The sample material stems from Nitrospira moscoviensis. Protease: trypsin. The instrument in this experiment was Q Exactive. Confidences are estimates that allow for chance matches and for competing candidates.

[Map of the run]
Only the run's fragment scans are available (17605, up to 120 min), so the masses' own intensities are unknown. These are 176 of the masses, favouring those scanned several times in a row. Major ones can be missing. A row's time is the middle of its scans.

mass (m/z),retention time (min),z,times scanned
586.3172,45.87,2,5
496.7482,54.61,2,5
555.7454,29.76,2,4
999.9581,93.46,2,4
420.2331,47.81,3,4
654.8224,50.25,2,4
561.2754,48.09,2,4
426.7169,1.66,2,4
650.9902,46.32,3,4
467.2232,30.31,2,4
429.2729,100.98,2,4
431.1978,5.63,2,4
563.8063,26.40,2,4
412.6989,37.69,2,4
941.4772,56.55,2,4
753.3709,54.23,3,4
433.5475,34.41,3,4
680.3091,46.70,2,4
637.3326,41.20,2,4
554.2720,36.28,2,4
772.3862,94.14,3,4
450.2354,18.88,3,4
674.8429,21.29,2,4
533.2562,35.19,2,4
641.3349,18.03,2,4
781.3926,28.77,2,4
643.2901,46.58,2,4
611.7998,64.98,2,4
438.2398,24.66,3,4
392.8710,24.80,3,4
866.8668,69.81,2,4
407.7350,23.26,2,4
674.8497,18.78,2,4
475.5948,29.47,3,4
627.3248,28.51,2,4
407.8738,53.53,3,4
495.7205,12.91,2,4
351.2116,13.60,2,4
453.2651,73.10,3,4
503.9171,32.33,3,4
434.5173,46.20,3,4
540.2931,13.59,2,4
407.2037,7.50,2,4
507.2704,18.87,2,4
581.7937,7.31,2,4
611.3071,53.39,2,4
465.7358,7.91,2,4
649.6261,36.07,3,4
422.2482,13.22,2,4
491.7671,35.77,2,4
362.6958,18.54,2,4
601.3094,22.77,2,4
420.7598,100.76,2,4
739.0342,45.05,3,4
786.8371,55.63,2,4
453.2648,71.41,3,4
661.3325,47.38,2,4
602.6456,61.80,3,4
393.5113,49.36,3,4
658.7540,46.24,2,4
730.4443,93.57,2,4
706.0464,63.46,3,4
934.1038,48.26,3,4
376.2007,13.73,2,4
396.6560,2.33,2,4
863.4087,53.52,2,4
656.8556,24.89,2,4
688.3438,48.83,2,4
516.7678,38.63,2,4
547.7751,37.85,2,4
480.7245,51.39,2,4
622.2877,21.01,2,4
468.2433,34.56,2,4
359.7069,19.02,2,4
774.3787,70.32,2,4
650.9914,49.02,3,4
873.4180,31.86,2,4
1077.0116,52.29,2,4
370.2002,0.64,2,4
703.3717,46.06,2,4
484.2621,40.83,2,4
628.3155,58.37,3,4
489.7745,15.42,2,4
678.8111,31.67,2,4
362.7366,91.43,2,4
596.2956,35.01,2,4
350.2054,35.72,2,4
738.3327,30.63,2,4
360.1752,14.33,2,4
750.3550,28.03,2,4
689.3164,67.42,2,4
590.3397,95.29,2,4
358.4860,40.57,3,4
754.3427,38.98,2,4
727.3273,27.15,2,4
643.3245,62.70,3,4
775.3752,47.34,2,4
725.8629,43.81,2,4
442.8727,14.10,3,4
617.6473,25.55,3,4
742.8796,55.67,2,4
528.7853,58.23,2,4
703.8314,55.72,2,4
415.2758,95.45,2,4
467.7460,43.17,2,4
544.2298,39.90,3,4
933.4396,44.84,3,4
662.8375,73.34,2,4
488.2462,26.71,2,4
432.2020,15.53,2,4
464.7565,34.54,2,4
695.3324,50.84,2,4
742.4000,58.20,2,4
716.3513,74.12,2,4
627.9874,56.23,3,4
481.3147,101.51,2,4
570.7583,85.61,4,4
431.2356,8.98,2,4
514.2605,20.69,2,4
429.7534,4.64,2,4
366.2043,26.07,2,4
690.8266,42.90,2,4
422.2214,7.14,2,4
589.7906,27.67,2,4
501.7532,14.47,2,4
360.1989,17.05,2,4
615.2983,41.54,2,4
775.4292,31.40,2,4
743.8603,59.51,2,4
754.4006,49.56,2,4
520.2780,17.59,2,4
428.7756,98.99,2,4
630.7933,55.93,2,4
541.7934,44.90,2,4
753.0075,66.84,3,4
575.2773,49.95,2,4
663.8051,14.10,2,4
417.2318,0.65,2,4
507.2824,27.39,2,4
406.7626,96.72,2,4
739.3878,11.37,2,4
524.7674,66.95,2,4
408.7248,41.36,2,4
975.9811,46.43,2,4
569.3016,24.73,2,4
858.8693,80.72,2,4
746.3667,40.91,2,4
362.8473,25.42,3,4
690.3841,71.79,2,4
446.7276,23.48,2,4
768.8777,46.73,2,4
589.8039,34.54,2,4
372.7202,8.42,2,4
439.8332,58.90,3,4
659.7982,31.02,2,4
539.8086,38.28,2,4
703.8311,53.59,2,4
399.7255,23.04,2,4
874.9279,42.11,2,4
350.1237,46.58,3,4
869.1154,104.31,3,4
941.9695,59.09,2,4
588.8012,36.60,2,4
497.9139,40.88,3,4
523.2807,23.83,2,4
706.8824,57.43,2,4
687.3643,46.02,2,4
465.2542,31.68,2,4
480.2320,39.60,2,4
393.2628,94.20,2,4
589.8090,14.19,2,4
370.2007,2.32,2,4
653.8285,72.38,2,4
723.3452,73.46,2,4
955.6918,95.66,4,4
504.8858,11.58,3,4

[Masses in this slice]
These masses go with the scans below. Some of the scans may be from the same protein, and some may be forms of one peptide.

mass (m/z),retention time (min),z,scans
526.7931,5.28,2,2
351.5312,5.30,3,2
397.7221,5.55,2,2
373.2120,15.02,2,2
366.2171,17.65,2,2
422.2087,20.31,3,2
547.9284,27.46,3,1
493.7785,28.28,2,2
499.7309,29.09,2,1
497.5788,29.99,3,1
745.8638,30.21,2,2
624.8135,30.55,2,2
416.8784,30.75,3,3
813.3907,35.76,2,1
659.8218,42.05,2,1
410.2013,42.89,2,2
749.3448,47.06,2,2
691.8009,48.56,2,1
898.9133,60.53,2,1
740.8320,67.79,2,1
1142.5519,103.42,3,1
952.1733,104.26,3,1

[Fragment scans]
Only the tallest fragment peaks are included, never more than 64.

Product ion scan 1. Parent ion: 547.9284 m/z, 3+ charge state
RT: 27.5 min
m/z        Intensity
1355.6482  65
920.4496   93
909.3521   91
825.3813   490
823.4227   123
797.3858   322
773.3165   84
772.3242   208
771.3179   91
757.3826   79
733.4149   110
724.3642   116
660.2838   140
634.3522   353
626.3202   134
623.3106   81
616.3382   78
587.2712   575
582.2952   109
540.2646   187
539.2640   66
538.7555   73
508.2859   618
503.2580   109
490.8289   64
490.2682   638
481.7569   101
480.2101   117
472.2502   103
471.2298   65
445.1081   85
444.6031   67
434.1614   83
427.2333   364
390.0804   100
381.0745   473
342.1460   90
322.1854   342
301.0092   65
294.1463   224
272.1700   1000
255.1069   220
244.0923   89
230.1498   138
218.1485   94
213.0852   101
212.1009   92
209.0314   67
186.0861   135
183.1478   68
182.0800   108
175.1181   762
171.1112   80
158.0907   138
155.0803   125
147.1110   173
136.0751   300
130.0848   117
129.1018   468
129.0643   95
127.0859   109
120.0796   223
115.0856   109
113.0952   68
Peak assignments: 120.08 b2-H2O²⁺; 129.10 y1-H2O; 130.08 y1-NH3; 136.08 Imm-Y; 147.11 y1; 230.15 y2-CH4SO; 294.15 y2; 480.21 y4; 503.26 b4-H2O; 616.34 b5-H2O; 634.35 b5; 733.41 b6; 909.35 y8
Suggested sequence: KQYTLVGQDEADM[Oxidation]K 90%
Further peaks fit a co-eluting peptide: DRVTDIGYR (2+, m/z 547.78): 175.12 y1; 472.25 b4; 508.29 y4; 587.27 b5; 623.31 y5; 757.38 b7; 823.42 y7

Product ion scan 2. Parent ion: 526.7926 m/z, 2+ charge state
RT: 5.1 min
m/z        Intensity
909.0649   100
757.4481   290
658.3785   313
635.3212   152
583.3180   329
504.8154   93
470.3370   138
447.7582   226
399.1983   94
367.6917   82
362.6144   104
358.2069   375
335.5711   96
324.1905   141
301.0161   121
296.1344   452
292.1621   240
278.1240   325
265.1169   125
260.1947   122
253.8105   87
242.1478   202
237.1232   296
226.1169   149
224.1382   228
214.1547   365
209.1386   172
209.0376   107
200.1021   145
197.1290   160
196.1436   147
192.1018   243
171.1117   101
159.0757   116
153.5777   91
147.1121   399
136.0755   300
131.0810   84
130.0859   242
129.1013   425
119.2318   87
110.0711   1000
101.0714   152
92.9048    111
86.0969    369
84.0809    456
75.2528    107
Peak assignments: 84.08 Imm-K-NH3; 86.10 Imm-L/I; 101.07 Imm-Q; 110.07 Imm-H; 129.10 y1-H2O; 130.09 y1-NH3; 131.08 a2; 147.11 y1; 159.08 b2; 260.19 y2; 278.12 b3-H2O; 296.13 b3; 399.20 internal-AQQA; 447.76 y8²⁺; 658.38 y6; 757.45 y7
Suggested sequence: SAHVAQQALK 99%

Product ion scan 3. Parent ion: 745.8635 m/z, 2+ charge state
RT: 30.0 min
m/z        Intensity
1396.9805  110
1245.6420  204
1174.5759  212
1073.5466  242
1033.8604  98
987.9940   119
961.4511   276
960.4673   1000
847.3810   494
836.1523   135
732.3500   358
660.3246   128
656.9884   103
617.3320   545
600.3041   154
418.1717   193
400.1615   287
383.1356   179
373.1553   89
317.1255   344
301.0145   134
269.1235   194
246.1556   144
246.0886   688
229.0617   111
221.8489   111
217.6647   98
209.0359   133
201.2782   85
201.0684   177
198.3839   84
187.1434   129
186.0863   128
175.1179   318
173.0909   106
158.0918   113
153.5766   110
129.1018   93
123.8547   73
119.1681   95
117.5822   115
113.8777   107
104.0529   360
Peak assignments: 104.05 Imm-M; 158.09 y1-NH3; 173.09 internal-AT; 175.12 y1; 186.09 internal-NA; 229.06 b2-NH3; 246.09 b2; 317.13 b3; 400.16 b4-H2O; 418.17 b4; 600.30 y5-NH3; 617.33 y5; 732.35 y6; 847.38 y7; 960.47 y8; 1073.55 y9; 1245.64 y11
Suggested sequence: MNATILDDQGKER 99%

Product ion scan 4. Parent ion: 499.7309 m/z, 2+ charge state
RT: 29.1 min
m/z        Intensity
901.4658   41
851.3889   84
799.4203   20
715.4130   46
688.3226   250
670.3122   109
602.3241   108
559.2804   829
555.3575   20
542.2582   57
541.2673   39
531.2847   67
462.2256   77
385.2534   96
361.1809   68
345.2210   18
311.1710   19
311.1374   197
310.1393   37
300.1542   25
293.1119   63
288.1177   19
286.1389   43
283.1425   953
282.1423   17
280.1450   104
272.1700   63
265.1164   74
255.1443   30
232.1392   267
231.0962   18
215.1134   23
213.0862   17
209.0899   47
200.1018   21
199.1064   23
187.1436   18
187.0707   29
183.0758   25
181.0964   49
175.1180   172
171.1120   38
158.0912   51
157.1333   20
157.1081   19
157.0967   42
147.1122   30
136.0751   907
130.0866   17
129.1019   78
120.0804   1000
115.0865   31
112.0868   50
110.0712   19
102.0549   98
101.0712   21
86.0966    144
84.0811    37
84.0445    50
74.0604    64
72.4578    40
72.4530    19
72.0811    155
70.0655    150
Peak assignments: 70.07 Imm-P; 74.06 Imm-T; 84.04 Imm-E-H2O; 102.05 Imm-E; 112.09 Imm-R-NH3; 120.08 Imm-F; 136.08 Imm-Y; 157.11 y1-H2O; 158.09 y1-NH3; 171.11 internal-PT-CO; 175.12 y1; 181.10 internal-PT-H2O; 187.07 internal-EG; 199.11 internal-PT; 213.09 internal-TE-H2O; 215.11 y2-NH3; 231.10 internal-TE; 232.14 y2; 265.12 internal-YE-CO; 280.15 y5²⁺; 283.14 a2; 288.12 internal-TEG; 293.11 internal-YE; 311.14 b2; 361.18 y3; 462.23 y4; 541.27 y5-H2O; 542.26 y5-NH3; 559.28 y5; 670.31 y6-H2O; 688.32 y6; 851.39 y7
Suggested sequence: FYEPTEGR 99%

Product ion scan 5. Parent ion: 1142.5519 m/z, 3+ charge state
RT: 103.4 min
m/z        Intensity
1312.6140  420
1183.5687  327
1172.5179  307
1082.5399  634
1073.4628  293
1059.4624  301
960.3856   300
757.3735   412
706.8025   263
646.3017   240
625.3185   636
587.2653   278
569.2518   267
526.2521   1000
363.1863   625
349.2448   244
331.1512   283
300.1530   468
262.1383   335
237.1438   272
Peak assignments: 262.14 y2; 300.15 b3; 363.19 y3; 526.25 y4; 569.25 b6-H2O; 587.27 b6; 625.32 y5; 757.37 b8; 1082.54 y10; 1183.57 y11; 1312.61 y12
Suggested sequence: AVEADTGLIGGDVSHEFMVLAETGEATVVYTDK via the M+1 peak 90%

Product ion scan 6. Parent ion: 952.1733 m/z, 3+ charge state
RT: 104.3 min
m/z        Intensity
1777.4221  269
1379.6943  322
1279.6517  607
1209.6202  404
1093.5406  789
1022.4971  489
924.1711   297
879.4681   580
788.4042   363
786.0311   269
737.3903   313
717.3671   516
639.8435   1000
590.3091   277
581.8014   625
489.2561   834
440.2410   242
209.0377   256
Peak assignments: 440.24 b9²⁺; 489.26 y4; 581.80 b12-NH3²⁺; 590.31 b12²⁺; 639.84 b13²⁺; 717.37 y6; 737.39 b7; 788.40 y7; 879.47 b9; 1022.50 y9; 1093.54 y10; 1279.65 y12
Suggested sequence: ISHSQIAAAVSNVVVVSVAAYALDAGWR 90%

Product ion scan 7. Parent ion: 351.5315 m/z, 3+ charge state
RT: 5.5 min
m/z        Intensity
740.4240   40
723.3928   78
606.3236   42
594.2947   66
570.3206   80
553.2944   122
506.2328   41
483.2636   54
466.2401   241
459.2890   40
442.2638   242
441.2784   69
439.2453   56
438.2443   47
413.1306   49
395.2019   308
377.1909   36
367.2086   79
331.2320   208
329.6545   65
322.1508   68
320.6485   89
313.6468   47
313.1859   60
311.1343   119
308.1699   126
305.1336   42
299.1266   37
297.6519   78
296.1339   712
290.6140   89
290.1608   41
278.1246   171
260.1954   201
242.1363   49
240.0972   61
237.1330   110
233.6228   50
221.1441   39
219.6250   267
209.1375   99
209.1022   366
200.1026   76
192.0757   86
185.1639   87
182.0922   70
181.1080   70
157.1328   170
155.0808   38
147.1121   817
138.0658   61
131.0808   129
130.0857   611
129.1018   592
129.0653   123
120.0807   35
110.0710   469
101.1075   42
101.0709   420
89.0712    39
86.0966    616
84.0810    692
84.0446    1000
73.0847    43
Same neutral mass as scan 2, at another charge and at about the same time. Shared peaks include that scan's b3, y1 and y2.
Peak assignments: 84.04 Imm-Q-NH3; 84.08 Imm-K-NH3; 86.10 Imm-L/I; 101.07 Imm-Q; 101.11 Imm-K; 110.07 Imm-H; 129.10 y1-H2O; 130.09 y1-NH3; 131.08 a2; 147.11 y1; 181.11 internal-AH-CO; 200.10 internal-AQ; 209.10 internal-AH; 209.14 internal-HV-CO; 233.62 b5²⁺; 237.13 internal-HV; 260.20 y2; 278.12 b3-H2O; 296.13 b3; 297.65 b6²⁺; 308.17 internal-AHV; 313.19 internal-QAL; 331.23 y3; 367.21 a4; 377.19 b4-H2O; 395.20 b4; 438.24 a5; 439.25 y8-NH3²⁺; 441.28 y4-H2O; 442.26 y4-NH3; 459.29 y4; 466.24 b5; 570.32 y5-NH3; 594.29 b6; 740.42 y7-NH3
Suggested sequence: SAHVAQQALK 99%

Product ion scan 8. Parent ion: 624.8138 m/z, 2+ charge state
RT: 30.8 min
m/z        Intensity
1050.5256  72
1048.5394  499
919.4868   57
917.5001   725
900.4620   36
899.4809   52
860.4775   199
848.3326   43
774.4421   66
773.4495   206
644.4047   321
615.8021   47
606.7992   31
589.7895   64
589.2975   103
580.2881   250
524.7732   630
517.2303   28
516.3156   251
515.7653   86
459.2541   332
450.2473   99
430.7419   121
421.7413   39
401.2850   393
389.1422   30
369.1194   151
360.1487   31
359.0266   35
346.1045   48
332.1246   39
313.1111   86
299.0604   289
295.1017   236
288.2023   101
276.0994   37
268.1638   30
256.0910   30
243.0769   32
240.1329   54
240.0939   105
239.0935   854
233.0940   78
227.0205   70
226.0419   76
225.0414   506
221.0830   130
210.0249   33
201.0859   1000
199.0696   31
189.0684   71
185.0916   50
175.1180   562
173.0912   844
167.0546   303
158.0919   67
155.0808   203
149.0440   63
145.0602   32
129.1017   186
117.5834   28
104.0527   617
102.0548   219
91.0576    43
Peak assignments: 102.05 Imm-E; 104.05 Imm-M; 145.06 internal-GS; 158.09 y1-NH3; 173.09 a2; 175.12 y1; 189.07 internal-MG; 201.09 b2; 276.10 internal-MGS; 288.20 y2; 332.12 b3; 389.14 b4; 401.29 y3; 421.74 y7-H2O²⁺; 430.74 y7²⁺; 450.25 y8-H2O²⁺; 459.25 y8²⁺; 515.77 y9-H2O²⁺; 516.32 y4; 524.77 y9²⁺; 580.29 y10-H2O²⁺; 589.30 y10²⁺; 615.80 precursor-H2O²⁺; 644.40 y5; 773.45 y6; 848.33 b8; 860.48 y7; 899.48 y8-H2O; 917.50 y8; 1048.54 y9
Suggested sequence: AEMGSEKDLLR 99%

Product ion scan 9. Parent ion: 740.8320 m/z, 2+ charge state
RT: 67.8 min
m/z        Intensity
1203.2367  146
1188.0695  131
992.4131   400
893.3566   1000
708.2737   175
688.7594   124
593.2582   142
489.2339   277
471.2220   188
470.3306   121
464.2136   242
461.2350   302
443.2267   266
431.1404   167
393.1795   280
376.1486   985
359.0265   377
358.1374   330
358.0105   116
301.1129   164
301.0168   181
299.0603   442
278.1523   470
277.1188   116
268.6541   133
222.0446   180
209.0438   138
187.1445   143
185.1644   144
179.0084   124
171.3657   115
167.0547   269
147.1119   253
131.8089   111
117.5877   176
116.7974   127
Peak assignments: 147.11 y1; 278.15 y2; 301.11 internal-GQD; 358.14 b3-H2O; 376.15 b3; 393.18 y3; 431.14 internal-DEAD; 461.24 a4; 464.21 y4; 471.22 b4-H2O; 489.23 b4; 593.26 y5; 708.27 y6; 893.36 y8
Suggested sequence: [Gln->pyro-Glu]-QYTLVGQDEADMK 99%

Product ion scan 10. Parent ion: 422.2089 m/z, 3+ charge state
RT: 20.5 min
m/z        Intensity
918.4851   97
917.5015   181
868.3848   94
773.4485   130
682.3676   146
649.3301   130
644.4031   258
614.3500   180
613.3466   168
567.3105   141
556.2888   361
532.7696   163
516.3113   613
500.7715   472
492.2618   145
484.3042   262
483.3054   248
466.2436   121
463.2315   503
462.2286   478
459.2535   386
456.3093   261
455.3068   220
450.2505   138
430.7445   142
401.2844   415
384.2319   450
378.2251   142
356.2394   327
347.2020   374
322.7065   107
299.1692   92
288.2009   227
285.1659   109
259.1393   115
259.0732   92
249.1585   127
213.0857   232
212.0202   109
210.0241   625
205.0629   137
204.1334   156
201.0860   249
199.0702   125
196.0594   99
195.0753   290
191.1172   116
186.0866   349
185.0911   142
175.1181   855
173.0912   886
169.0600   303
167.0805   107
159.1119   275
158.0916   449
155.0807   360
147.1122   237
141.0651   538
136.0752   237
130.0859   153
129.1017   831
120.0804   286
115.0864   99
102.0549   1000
Relative to scan 8, this peptide measures about 15.99 Da heavier. Shared peaks include scan 8's y2, y3, y4, y5, y6, y7²⁺, y8 and y8²⁺. Shifted by that mass, divided by the ion's charge: that scan's y9²⁺ to 532.77.
Peak assignments: 102.05 Imm-E; 158.09 y1-NH3; 173.09 a2; 175.12 y1; 201.09 b2; 288.20 y2; 322.71 y5²⁺; 378.23 y6-H2O²⁺; 401.28 y3; 430.74 y7²⁺; 450.25 y8-H2O²⁺; 459.25 y8²⁺; 500.77 y9-CH4SO²⁺; 516.31 y4; 532.77 y9²⁺; 644.40 y5; 773.45 y6; 917.50 y8
Suggested sequence: AEM[Oxidation]GSEKDLLR 99%

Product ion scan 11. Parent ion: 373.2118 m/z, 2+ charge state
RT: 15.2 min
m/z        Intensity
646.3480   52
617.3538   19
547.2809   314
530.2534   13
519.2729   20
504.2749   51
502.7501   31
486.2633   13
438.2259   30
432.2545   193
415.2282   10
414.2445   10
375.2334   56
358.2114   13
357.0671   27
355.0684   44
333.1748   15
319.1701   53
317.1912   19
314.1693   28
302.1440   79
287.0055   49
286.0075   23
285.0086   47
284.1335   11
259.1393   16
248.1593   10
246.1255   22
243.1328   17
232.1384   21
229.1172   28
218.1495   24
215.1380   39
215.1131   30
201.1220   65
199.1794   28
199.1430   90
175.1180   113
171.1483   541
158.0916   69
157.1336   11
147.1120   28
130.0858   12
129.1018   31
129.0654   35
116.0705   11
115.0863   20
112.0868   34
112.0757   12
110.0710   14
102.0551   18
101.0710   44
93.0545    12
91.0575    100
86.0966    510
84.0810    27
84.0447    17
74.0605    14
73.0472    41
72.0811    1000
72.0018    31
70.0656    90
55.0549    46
Peak assignments: 72.08 Imm-V; 86.10 Imm-L/I; 112.09 Imm-R-NH3; 158.09 y1-NH3; 171.15 a2; 175.12 y1; 199.14 b2; 201.12 internal-IS; 215.11 y2-NH3; 229.12 internal-DI; 232.14 y2; 302.14 y3-NH3; 314.17 b3; 319.17 y3; 414.24 y4-H2O; 415.23 y4-NH3; 432.25 y4; 530.25 y5-NH3; 547.28 y5; 646.35 y6
Suggested sequence: VVDISGR 99%

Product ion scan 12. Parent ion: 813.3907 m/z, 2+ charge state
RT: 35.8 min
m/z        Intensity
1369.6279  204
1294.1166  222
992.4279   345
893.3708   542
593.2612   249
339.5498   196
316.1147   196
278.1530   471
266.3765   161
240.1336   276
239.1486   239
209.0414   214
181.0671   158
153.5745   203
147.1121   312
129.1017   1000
Compared with scan 1, this peptide measures about 16.00 Da lighter. Shared peaks include scan 1's y1. Shifted by that mass: that scan's y2 to 278.15, y8 to 893.37.
Peak assignments: 129.10 y1-H2O; 147.11 y1; 239.15 b2-H2O; 240.13 b2-NH3; 278.15 y2; 316.11 internal-DEA; 593.26 y5; 893.37 y8; 992.43 y9; 1369.63 y12
Suggested sequence: KQYTLVGQDEADMK 90%

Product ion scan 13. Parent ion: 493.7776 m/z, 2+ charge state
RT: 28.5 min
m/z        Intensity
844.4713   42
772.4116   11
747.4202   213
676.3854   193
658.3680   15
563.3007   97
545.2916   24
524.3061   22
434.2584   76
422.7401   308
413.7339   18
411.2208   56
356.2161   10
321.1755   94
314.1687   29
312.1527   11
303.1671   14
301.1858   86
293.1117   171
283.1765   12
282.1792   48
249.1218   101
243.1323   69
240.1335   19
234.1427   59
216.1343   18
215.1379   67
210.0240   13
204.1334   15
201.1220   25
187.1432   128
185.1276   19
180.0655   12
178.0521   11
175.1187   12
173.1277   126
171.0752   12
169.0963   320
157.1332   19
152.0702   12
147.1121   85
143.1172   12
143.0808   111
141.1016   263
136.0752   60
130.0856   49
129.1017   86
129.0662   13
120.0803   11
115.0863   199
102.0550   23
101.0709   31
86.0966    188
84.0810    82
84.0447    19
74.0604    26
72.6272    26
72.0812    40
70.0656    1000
Peak assignments: 70.07 Imm-P; 74.06 a1; 84.04 Imm-E-H2O; 84.08 Imm-K-NH3; 86.10 Imm-L/I; 102.06 Imm-E; 129.10 y1-H2O; 130.09 y1-NH3; 147.11 y1; 187.14 a2; 204.13 y2; 215.14 b2; 283.18 y3-H2O; 301.19 y3; 772.41 y8
Suggested sequence: TITEAGIPGK 90%

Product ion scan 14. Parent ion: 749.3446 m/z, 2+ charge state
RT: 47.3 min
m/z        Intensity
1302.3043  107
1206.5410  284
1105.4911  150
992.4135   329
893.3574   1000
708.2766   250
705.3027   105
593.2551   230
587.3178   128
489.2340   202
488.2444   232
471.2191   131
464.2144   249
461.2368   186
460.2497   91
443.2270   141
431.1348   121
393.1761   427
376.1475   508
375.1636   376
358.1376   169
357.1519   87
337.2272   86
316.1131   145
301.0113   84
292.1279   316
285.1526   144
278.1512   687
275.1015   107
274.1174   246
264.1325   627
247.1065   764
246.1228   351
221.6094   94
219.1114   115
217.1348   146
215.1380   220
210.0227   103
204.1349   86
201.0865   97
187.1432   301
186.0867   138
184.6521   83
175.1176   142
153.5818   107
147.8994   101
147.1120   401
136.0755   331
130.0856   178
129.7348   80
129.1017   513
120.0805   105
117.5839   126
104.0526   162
Compared with scan 9, this peptide measures about 17.03 Da heavier. Shared peaks include that scan's y1, y2, y4, y5, y6 and y8. Moved by the same mass: scan 9's b3 to 393.18.
Peak assignments: 104.05 Imm-M; 129.10 y1-H2O; 130.09 y1-NH3; 136.08 Imm-Y; 147.11 y1; 186.09 internal-GQ; 187.14 internal-TL-CO; 201.09 internal-EA; 215.14 internal-TL; 264.13 a2; 274.12 b2-H2O; 275.10 b2-NH3; 278.15 y2; 285.15 internal-VGQ; 292.13 b2; 316.11 internal-DEA; 375.16 b3-H2O; 376.15 b3-NH3; 393.18 b3; 431.13 internal-DEAD; 464.21 y4; 488.24 b4-H2O; 489.23 b4-NH3; 587.32 b5-H2O; 593.26 y5; 708.28 y6; 893.36 y8
Suggested sequence: QYTLVGQDEADMK 50%; alternatively QYTLVGQDEDAMK 50%

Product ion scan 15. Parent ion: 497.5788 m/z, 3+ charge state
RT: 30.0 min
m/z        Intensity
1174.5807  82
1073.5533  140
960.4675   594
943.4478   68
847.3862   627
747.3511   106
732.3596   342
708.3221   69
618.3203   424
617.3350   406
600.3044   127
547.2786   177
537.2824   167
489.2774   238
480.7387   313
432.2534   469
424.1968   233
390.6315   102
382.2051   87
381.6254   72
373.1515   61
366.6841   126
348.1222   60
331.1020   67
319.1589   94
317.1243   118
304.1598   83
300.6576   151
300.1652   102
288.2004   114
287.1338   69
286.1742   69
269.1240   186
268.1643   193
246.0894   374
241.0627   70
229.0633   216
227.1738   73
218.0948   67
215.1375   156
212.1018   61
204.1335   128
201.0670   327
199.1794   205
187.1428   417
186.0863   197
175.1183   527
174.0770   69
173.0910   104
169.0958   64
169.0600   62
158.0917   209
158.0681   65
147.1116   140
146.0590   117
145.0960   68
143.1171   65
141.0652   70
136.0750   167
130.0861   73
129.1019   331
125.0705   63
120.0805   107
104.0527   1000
Same neutral mass as scan 3, at another charge and at about the same time. Recurring here: scan 3's b2, b3, y1, y5, y6, y7, y8 and y9.
Peak assignments: 104.05 Imm-M; 145.10 internal-AT-CO; 158.09 y1-NH3; 173.09 internal-AT; 175.12 y1; 186.09 internal-NA; 187.14 internal-TI-CO; 199.18 internal-IL-CO; 215.14 internal-TI; 218.09 a2; 227.17 internal-IL; 229.06 b2-NH3; 246.09 b2; 268.16 internal-ATI-H2O; 286.17 internal-ATI; 287.13 y2-NH3; 300.17 y5-H2O²⁺; 300.66 y5-NH3²⁺; 304.16 y2; 317.12 b3; 366.68 y6²⁺; 424.20 y7²⁺; 432.25 y3; 480.74 y8²⁺; 489.28 y4; 537.28 y9²⁺; 600.30 y5-NH3; 617.34 y5; 732.36 y6; 847.39 y7; 943.45 y8-NH3; 960.47 y8; 1073.55 y9
Suggested sequence: MNATILDDQGKER 99%

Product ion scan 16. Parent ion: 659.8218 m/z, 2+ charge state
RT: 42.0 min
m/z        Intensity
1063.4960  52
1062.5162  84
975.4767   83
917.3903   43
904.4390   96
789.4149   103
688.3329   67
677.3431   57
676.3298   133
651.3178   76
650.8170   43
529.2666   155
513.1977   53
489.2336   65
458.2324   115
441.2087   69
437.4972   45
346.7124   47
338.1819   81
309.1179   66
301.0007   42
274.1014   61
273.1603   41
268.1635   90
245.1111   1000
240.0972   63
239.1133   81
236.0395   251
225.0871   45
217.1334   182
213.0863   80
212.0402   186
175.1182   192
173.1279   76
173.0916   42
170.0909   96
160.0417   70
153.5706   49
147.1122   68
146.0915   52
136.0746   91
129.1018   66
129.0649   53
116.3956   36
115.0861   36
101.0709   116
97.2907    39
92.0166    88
Peak assignments: 101.07 a1; 175.12 y1; 239.11 b2-H2O; 240.10 b2-NH3; 274.10 internal-SAD; 441.21 y4-NH3; 458.23 y4; 513.20 b5-NH3; 529.27 y5; 650.82 precursor-H2O²⁺; 676.33 y6; 789.41 y7; 904.44 y8; 975.48 y9; 1062.52 y10
Suggested sequence: QQSADLFAGPER 99%

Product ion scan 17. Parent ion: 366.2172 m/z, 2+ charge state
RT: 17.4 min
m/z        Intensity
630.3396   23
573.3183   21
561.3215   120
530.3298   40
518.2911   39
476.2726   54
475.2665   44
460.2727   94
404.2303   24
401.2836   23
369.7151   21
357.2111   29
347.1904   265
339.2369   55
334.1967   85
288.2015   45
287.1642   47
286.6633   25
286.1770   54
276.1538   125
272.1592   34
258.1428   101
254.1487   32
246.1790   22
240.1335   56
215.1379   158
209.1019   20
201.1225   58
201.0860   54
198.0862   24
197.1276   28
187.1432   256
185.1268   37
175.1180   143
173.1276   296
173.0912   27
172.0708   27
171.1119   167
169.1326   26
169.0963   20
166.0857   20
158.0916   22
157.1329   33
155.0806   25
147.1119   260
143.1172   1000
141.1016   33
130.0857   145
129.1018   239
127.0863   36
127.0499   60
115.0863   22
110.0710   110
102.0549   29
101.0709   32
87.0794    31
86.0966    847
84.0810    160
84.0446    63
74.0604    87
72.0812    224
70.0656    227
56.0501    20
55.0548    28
Peak assignments: 74.06 Imm-T; 84.04 Imm-E-H2O; 84.08 Imm-K-NH3; 86.10 Imm-L/I; 102.05 Imm-E; 129.10 y1-H2O; 130.09 y1-NH3; 143.12 a2; 147.11 y1; 157.13 internal-LA-CO; 171.11 b2; 173.09 internal-AE-CO; 185.13 internal-LA; 187.14 internal-LT-CO; 197.13 internal-LT-H2O; 201.09 internal-AE; 215.14 internal-LT; 254.15 b3-H2O; 258.14 y2-H2O; 272.16 b3; 276.15 y2; 286.18 internal-TLA; 347.19 y3; 357.21 precursor-H2O²⁺; 460.27 y4; 561.32 y5
Suggested sequence: GLTLAEK 98%

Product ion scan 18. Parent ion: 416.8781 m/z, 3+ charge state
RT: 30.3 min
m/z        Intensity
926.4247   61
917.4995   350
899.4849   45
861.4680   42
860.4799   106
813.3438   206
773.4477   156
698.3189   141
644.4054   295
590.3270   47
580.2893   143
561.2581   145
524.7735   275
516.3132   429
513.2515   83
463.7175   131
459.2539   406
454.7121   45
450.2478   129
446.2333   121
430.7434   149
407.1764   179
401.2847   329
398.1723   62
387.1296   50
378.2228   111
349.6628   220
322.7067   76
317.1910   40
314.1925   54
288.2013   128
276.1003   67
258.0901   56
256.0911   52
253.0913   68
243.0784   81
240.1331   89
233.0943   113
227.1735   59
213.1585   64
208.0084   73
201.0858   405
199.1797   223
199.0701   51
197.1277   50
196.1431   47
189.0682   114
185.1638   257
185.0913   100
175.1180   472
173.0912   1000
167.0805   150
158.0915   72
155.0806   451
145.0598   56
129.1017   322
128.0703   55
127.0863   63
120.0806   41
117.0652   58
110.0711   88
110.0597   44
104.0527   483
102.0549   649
The same neutral mass as scan 8, in a different charge state and at about the same time. Shared peaks include scan 8's y4, y5, y6, y7, y7²⁺, y8, y8²⁺ and y9²⁺.
Peak assignments: 102.05 Imm-E; 104.05 Imm-M; 117.07 internal-GS-CO; 145.06 internal-GS; 158.09 y1-NH3; 173.09 a2; 175.12 y1; 189.07 internal-MG; 199.18 internal-LL-CO; 201.09 b2; 227.17 internal-LL; 258.09 internal-MGS-H2O; 276.10 internal-MGS; 288.20 y2; 314.19 y5-NH3²⁺; 322.71 y5²⁺; 378.22 y6-H2O²⁺; 401.28 y3; 430.74 y7²⁺; 450.25 y8-H2O²⁺; 459.25 y8²⁺; 516.31 y4; 524.77 y9²⁺; 580.29 y10-H2O²⁺; 644.41 y5; 773.45 y6; 860.48 y7; 899.48 y8-H2O; 917.50 y8
Suggested sequence: AEMGSEKDLLR 99%

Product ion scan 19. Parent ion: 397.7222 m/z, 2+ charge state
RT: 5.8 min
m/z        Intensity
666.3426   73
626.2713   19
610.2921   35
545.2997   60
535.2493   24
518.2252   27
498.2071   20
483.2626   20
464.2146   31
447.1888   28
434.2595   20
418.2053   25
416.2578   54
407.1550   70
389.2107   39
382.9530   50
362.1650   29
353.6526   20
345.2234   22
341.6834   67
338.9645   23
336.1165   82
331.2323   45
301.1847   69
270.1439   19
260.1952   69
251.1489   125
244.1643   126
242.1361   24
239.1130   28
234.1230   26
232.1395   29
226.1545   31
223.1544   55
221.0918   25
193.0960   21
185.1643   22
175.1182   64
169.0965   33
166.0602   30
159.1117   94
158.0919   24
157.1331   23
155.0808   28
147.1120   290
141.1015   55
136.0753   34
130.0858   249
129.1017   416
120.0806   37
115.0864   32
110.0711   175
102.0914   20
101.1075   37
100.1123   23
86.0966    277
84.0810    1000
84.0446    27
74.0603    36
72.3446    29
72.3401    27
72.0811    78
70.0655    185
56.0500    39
Peak assignments: 84.08 Imm-K-NH3; 86.10 Imm-L/I; 101.11 a1; 129.10 y1-H2O; 130.09 y1-NH3; 136.08 Imm-Y; 147.11 y1; 169.10 b2-NH3; 260.20 y2; 331.23 y3; 336.12 internal-GYD; 389.21 precursor-NH3²⁺; 407.16 internal-GYDA; 447.19 b4-NH3; 464.21 b4; 518.23 b5-NH3; 535.25 b5; 666.34 y6
Suggested sequence: KGYDALK 98%

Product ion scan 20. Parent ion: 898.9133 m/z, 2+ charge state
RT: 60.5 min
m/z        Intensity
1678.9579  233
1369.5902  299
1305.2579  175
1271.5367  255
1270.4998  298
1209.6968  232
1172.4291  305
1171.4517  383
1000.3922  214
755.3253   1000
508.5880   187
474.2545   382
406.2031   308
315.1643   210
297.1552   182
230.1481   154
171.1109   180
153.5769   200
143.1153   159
Peak assignments: 143.12 a2; 171.11 b2; 297.16 b4-H2O; 315.16 b4; 406.20 y4; 755.33 y7; 1171.45 y11; 1270.50 y12; 1369.59 y13
Suggested sequence: GIGSIVVGDEN[Deamidated]YGEGSSR 90%

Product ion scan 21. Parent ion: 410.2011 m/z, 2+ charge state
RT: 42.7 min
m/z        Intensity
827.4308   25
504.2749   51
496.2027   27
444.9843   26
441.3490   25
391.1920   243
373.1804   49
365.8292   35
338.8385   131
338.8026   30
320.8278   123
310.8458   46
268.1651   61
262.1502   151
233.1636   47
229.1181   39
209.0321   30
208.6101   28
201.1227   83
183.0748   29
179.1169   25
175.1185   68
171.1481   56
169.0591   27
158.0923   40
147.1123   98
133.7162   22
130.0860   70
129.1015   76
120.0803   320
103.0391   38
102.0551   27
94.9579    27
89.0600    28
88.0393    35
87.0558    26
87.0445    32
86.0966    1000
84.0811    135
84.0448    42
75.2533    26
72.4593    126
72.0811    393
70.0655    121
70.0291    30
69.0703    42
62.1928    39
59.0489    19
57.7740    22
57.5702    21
Peak assignments: 84.04 a1; 86.10 Imm-L/I; 102.06 Imm-E; 120.08 Imm-F; 158.09 y1-NH3; 169.06 b2; 175.12 y1; 262.15 y2; 373.18 y3-H2O; 391.19 y3; 504.27 y4
Suggested sequence: [Gln->pyro-Glu]-QGFIESR 99%

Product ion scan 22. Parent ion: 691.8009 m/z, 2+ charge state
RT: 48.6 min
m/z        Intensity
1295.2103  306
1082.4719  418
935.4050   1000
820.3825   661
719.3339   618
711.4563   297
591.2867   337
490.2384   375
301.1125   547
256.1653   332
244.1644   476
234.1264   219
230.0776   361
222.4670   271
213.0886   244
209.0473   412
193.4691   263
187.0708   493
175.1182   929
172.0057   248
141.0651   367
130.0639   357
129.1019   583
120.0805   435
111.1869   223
Peak assignments: 120.08 Imm-F; 175.12 y1; 187.07 b2; 230.08 internal-DN; 301.11 b3; 490.24 y3; 591.29 y4; 719.33 y5; 820.38 y6; 935.41 y7; 1082.47 y8
Suggested sequence: ADNFDTQTWER 99%

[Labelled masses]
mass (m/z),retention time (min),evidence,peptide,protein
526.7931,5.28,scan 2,SAHVAQQALK,acnA
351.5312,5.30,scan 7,SAHVAQQALK,acnA
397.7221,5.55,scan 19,KGYDALK,greA
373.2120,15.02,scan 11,VVDISGR,greA
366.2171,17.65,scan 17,GLTLAEK,acnA
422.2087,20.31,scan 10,AEM[Oxidation]GSEKDLLR,acnA
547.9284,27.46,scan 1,KQYTLVGQDEADM[Oxidation]K,greA
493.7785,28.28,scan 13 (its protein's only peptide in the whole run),TITEAGIPGK,nnr (rests on one peptide)
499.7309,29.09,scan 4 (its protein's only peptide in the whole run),FYEPTEGR,msbA (rests on one peptide)
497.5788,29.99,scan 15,MNATILDDQGKER,proS
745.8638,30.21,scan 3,MNATILDDQGKER,proS
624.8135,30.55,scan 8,AEMGSEKDLLR,acnA
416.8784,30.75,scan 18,AEMGSEKDLLR,acnA
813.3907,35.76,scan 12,KQYTLVGQDEADMK,greA
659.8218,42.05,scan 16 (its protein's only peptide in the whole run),QQSADLFAGPER,Replication-associated recombination protein A (A0A0K2GIL3) (rests on one peptide)
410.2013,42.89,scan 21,[Gln->pyro-Glu]-QGFIESR,greA
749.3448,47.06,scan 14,QYTLVGQDEADMK (uncertain),"greA, if the peptide is right"
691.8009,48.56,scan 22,ADNFDTQTWER,acnA
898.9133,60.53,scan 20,GIGSIVVGDEN[Deamidated]YGEGSSR,acnA
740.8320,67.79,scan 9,[Gln->pyro-Glu]-QYTLVGQDEADMK,greA
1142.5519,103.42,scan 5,AVEADTGLIGGDVSHEFMVLAETGEATVVYTDK via the M+1 peak,proS
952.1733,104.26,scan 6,ISHSQIAAAVSNVVVVSVAAYALDAGWR,Putative site-specific recombinase transmembrane protein (A0A0K2G9Y1)

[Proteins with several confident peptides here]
- Scans 1, 9, 11, 12, 19 and 21: 5 peptides of Transcription elongation factor GreA (greA, A0A0K2GFI0). These scans cover residues 8-14, 54-60, 73-79 and 101-114 of its 158 residues. Scan 14 may belong here too.
- Scans 2, 7, 8, 10, 17, 18, 20 and 22: 5 peptides of Aconitate hydratase A (acnA, A0A0K2G845). These scans cover residues 27-33, 39-49, 97-107, 367-376 and 626-643 of its 748 residues.
- Scans 3, 5 and 15: 2 peptides of Proline--tRNA ligase (proS, A0A0K2GAC6). These scans cover residues 194-226 and 420-432 of its 567 residues.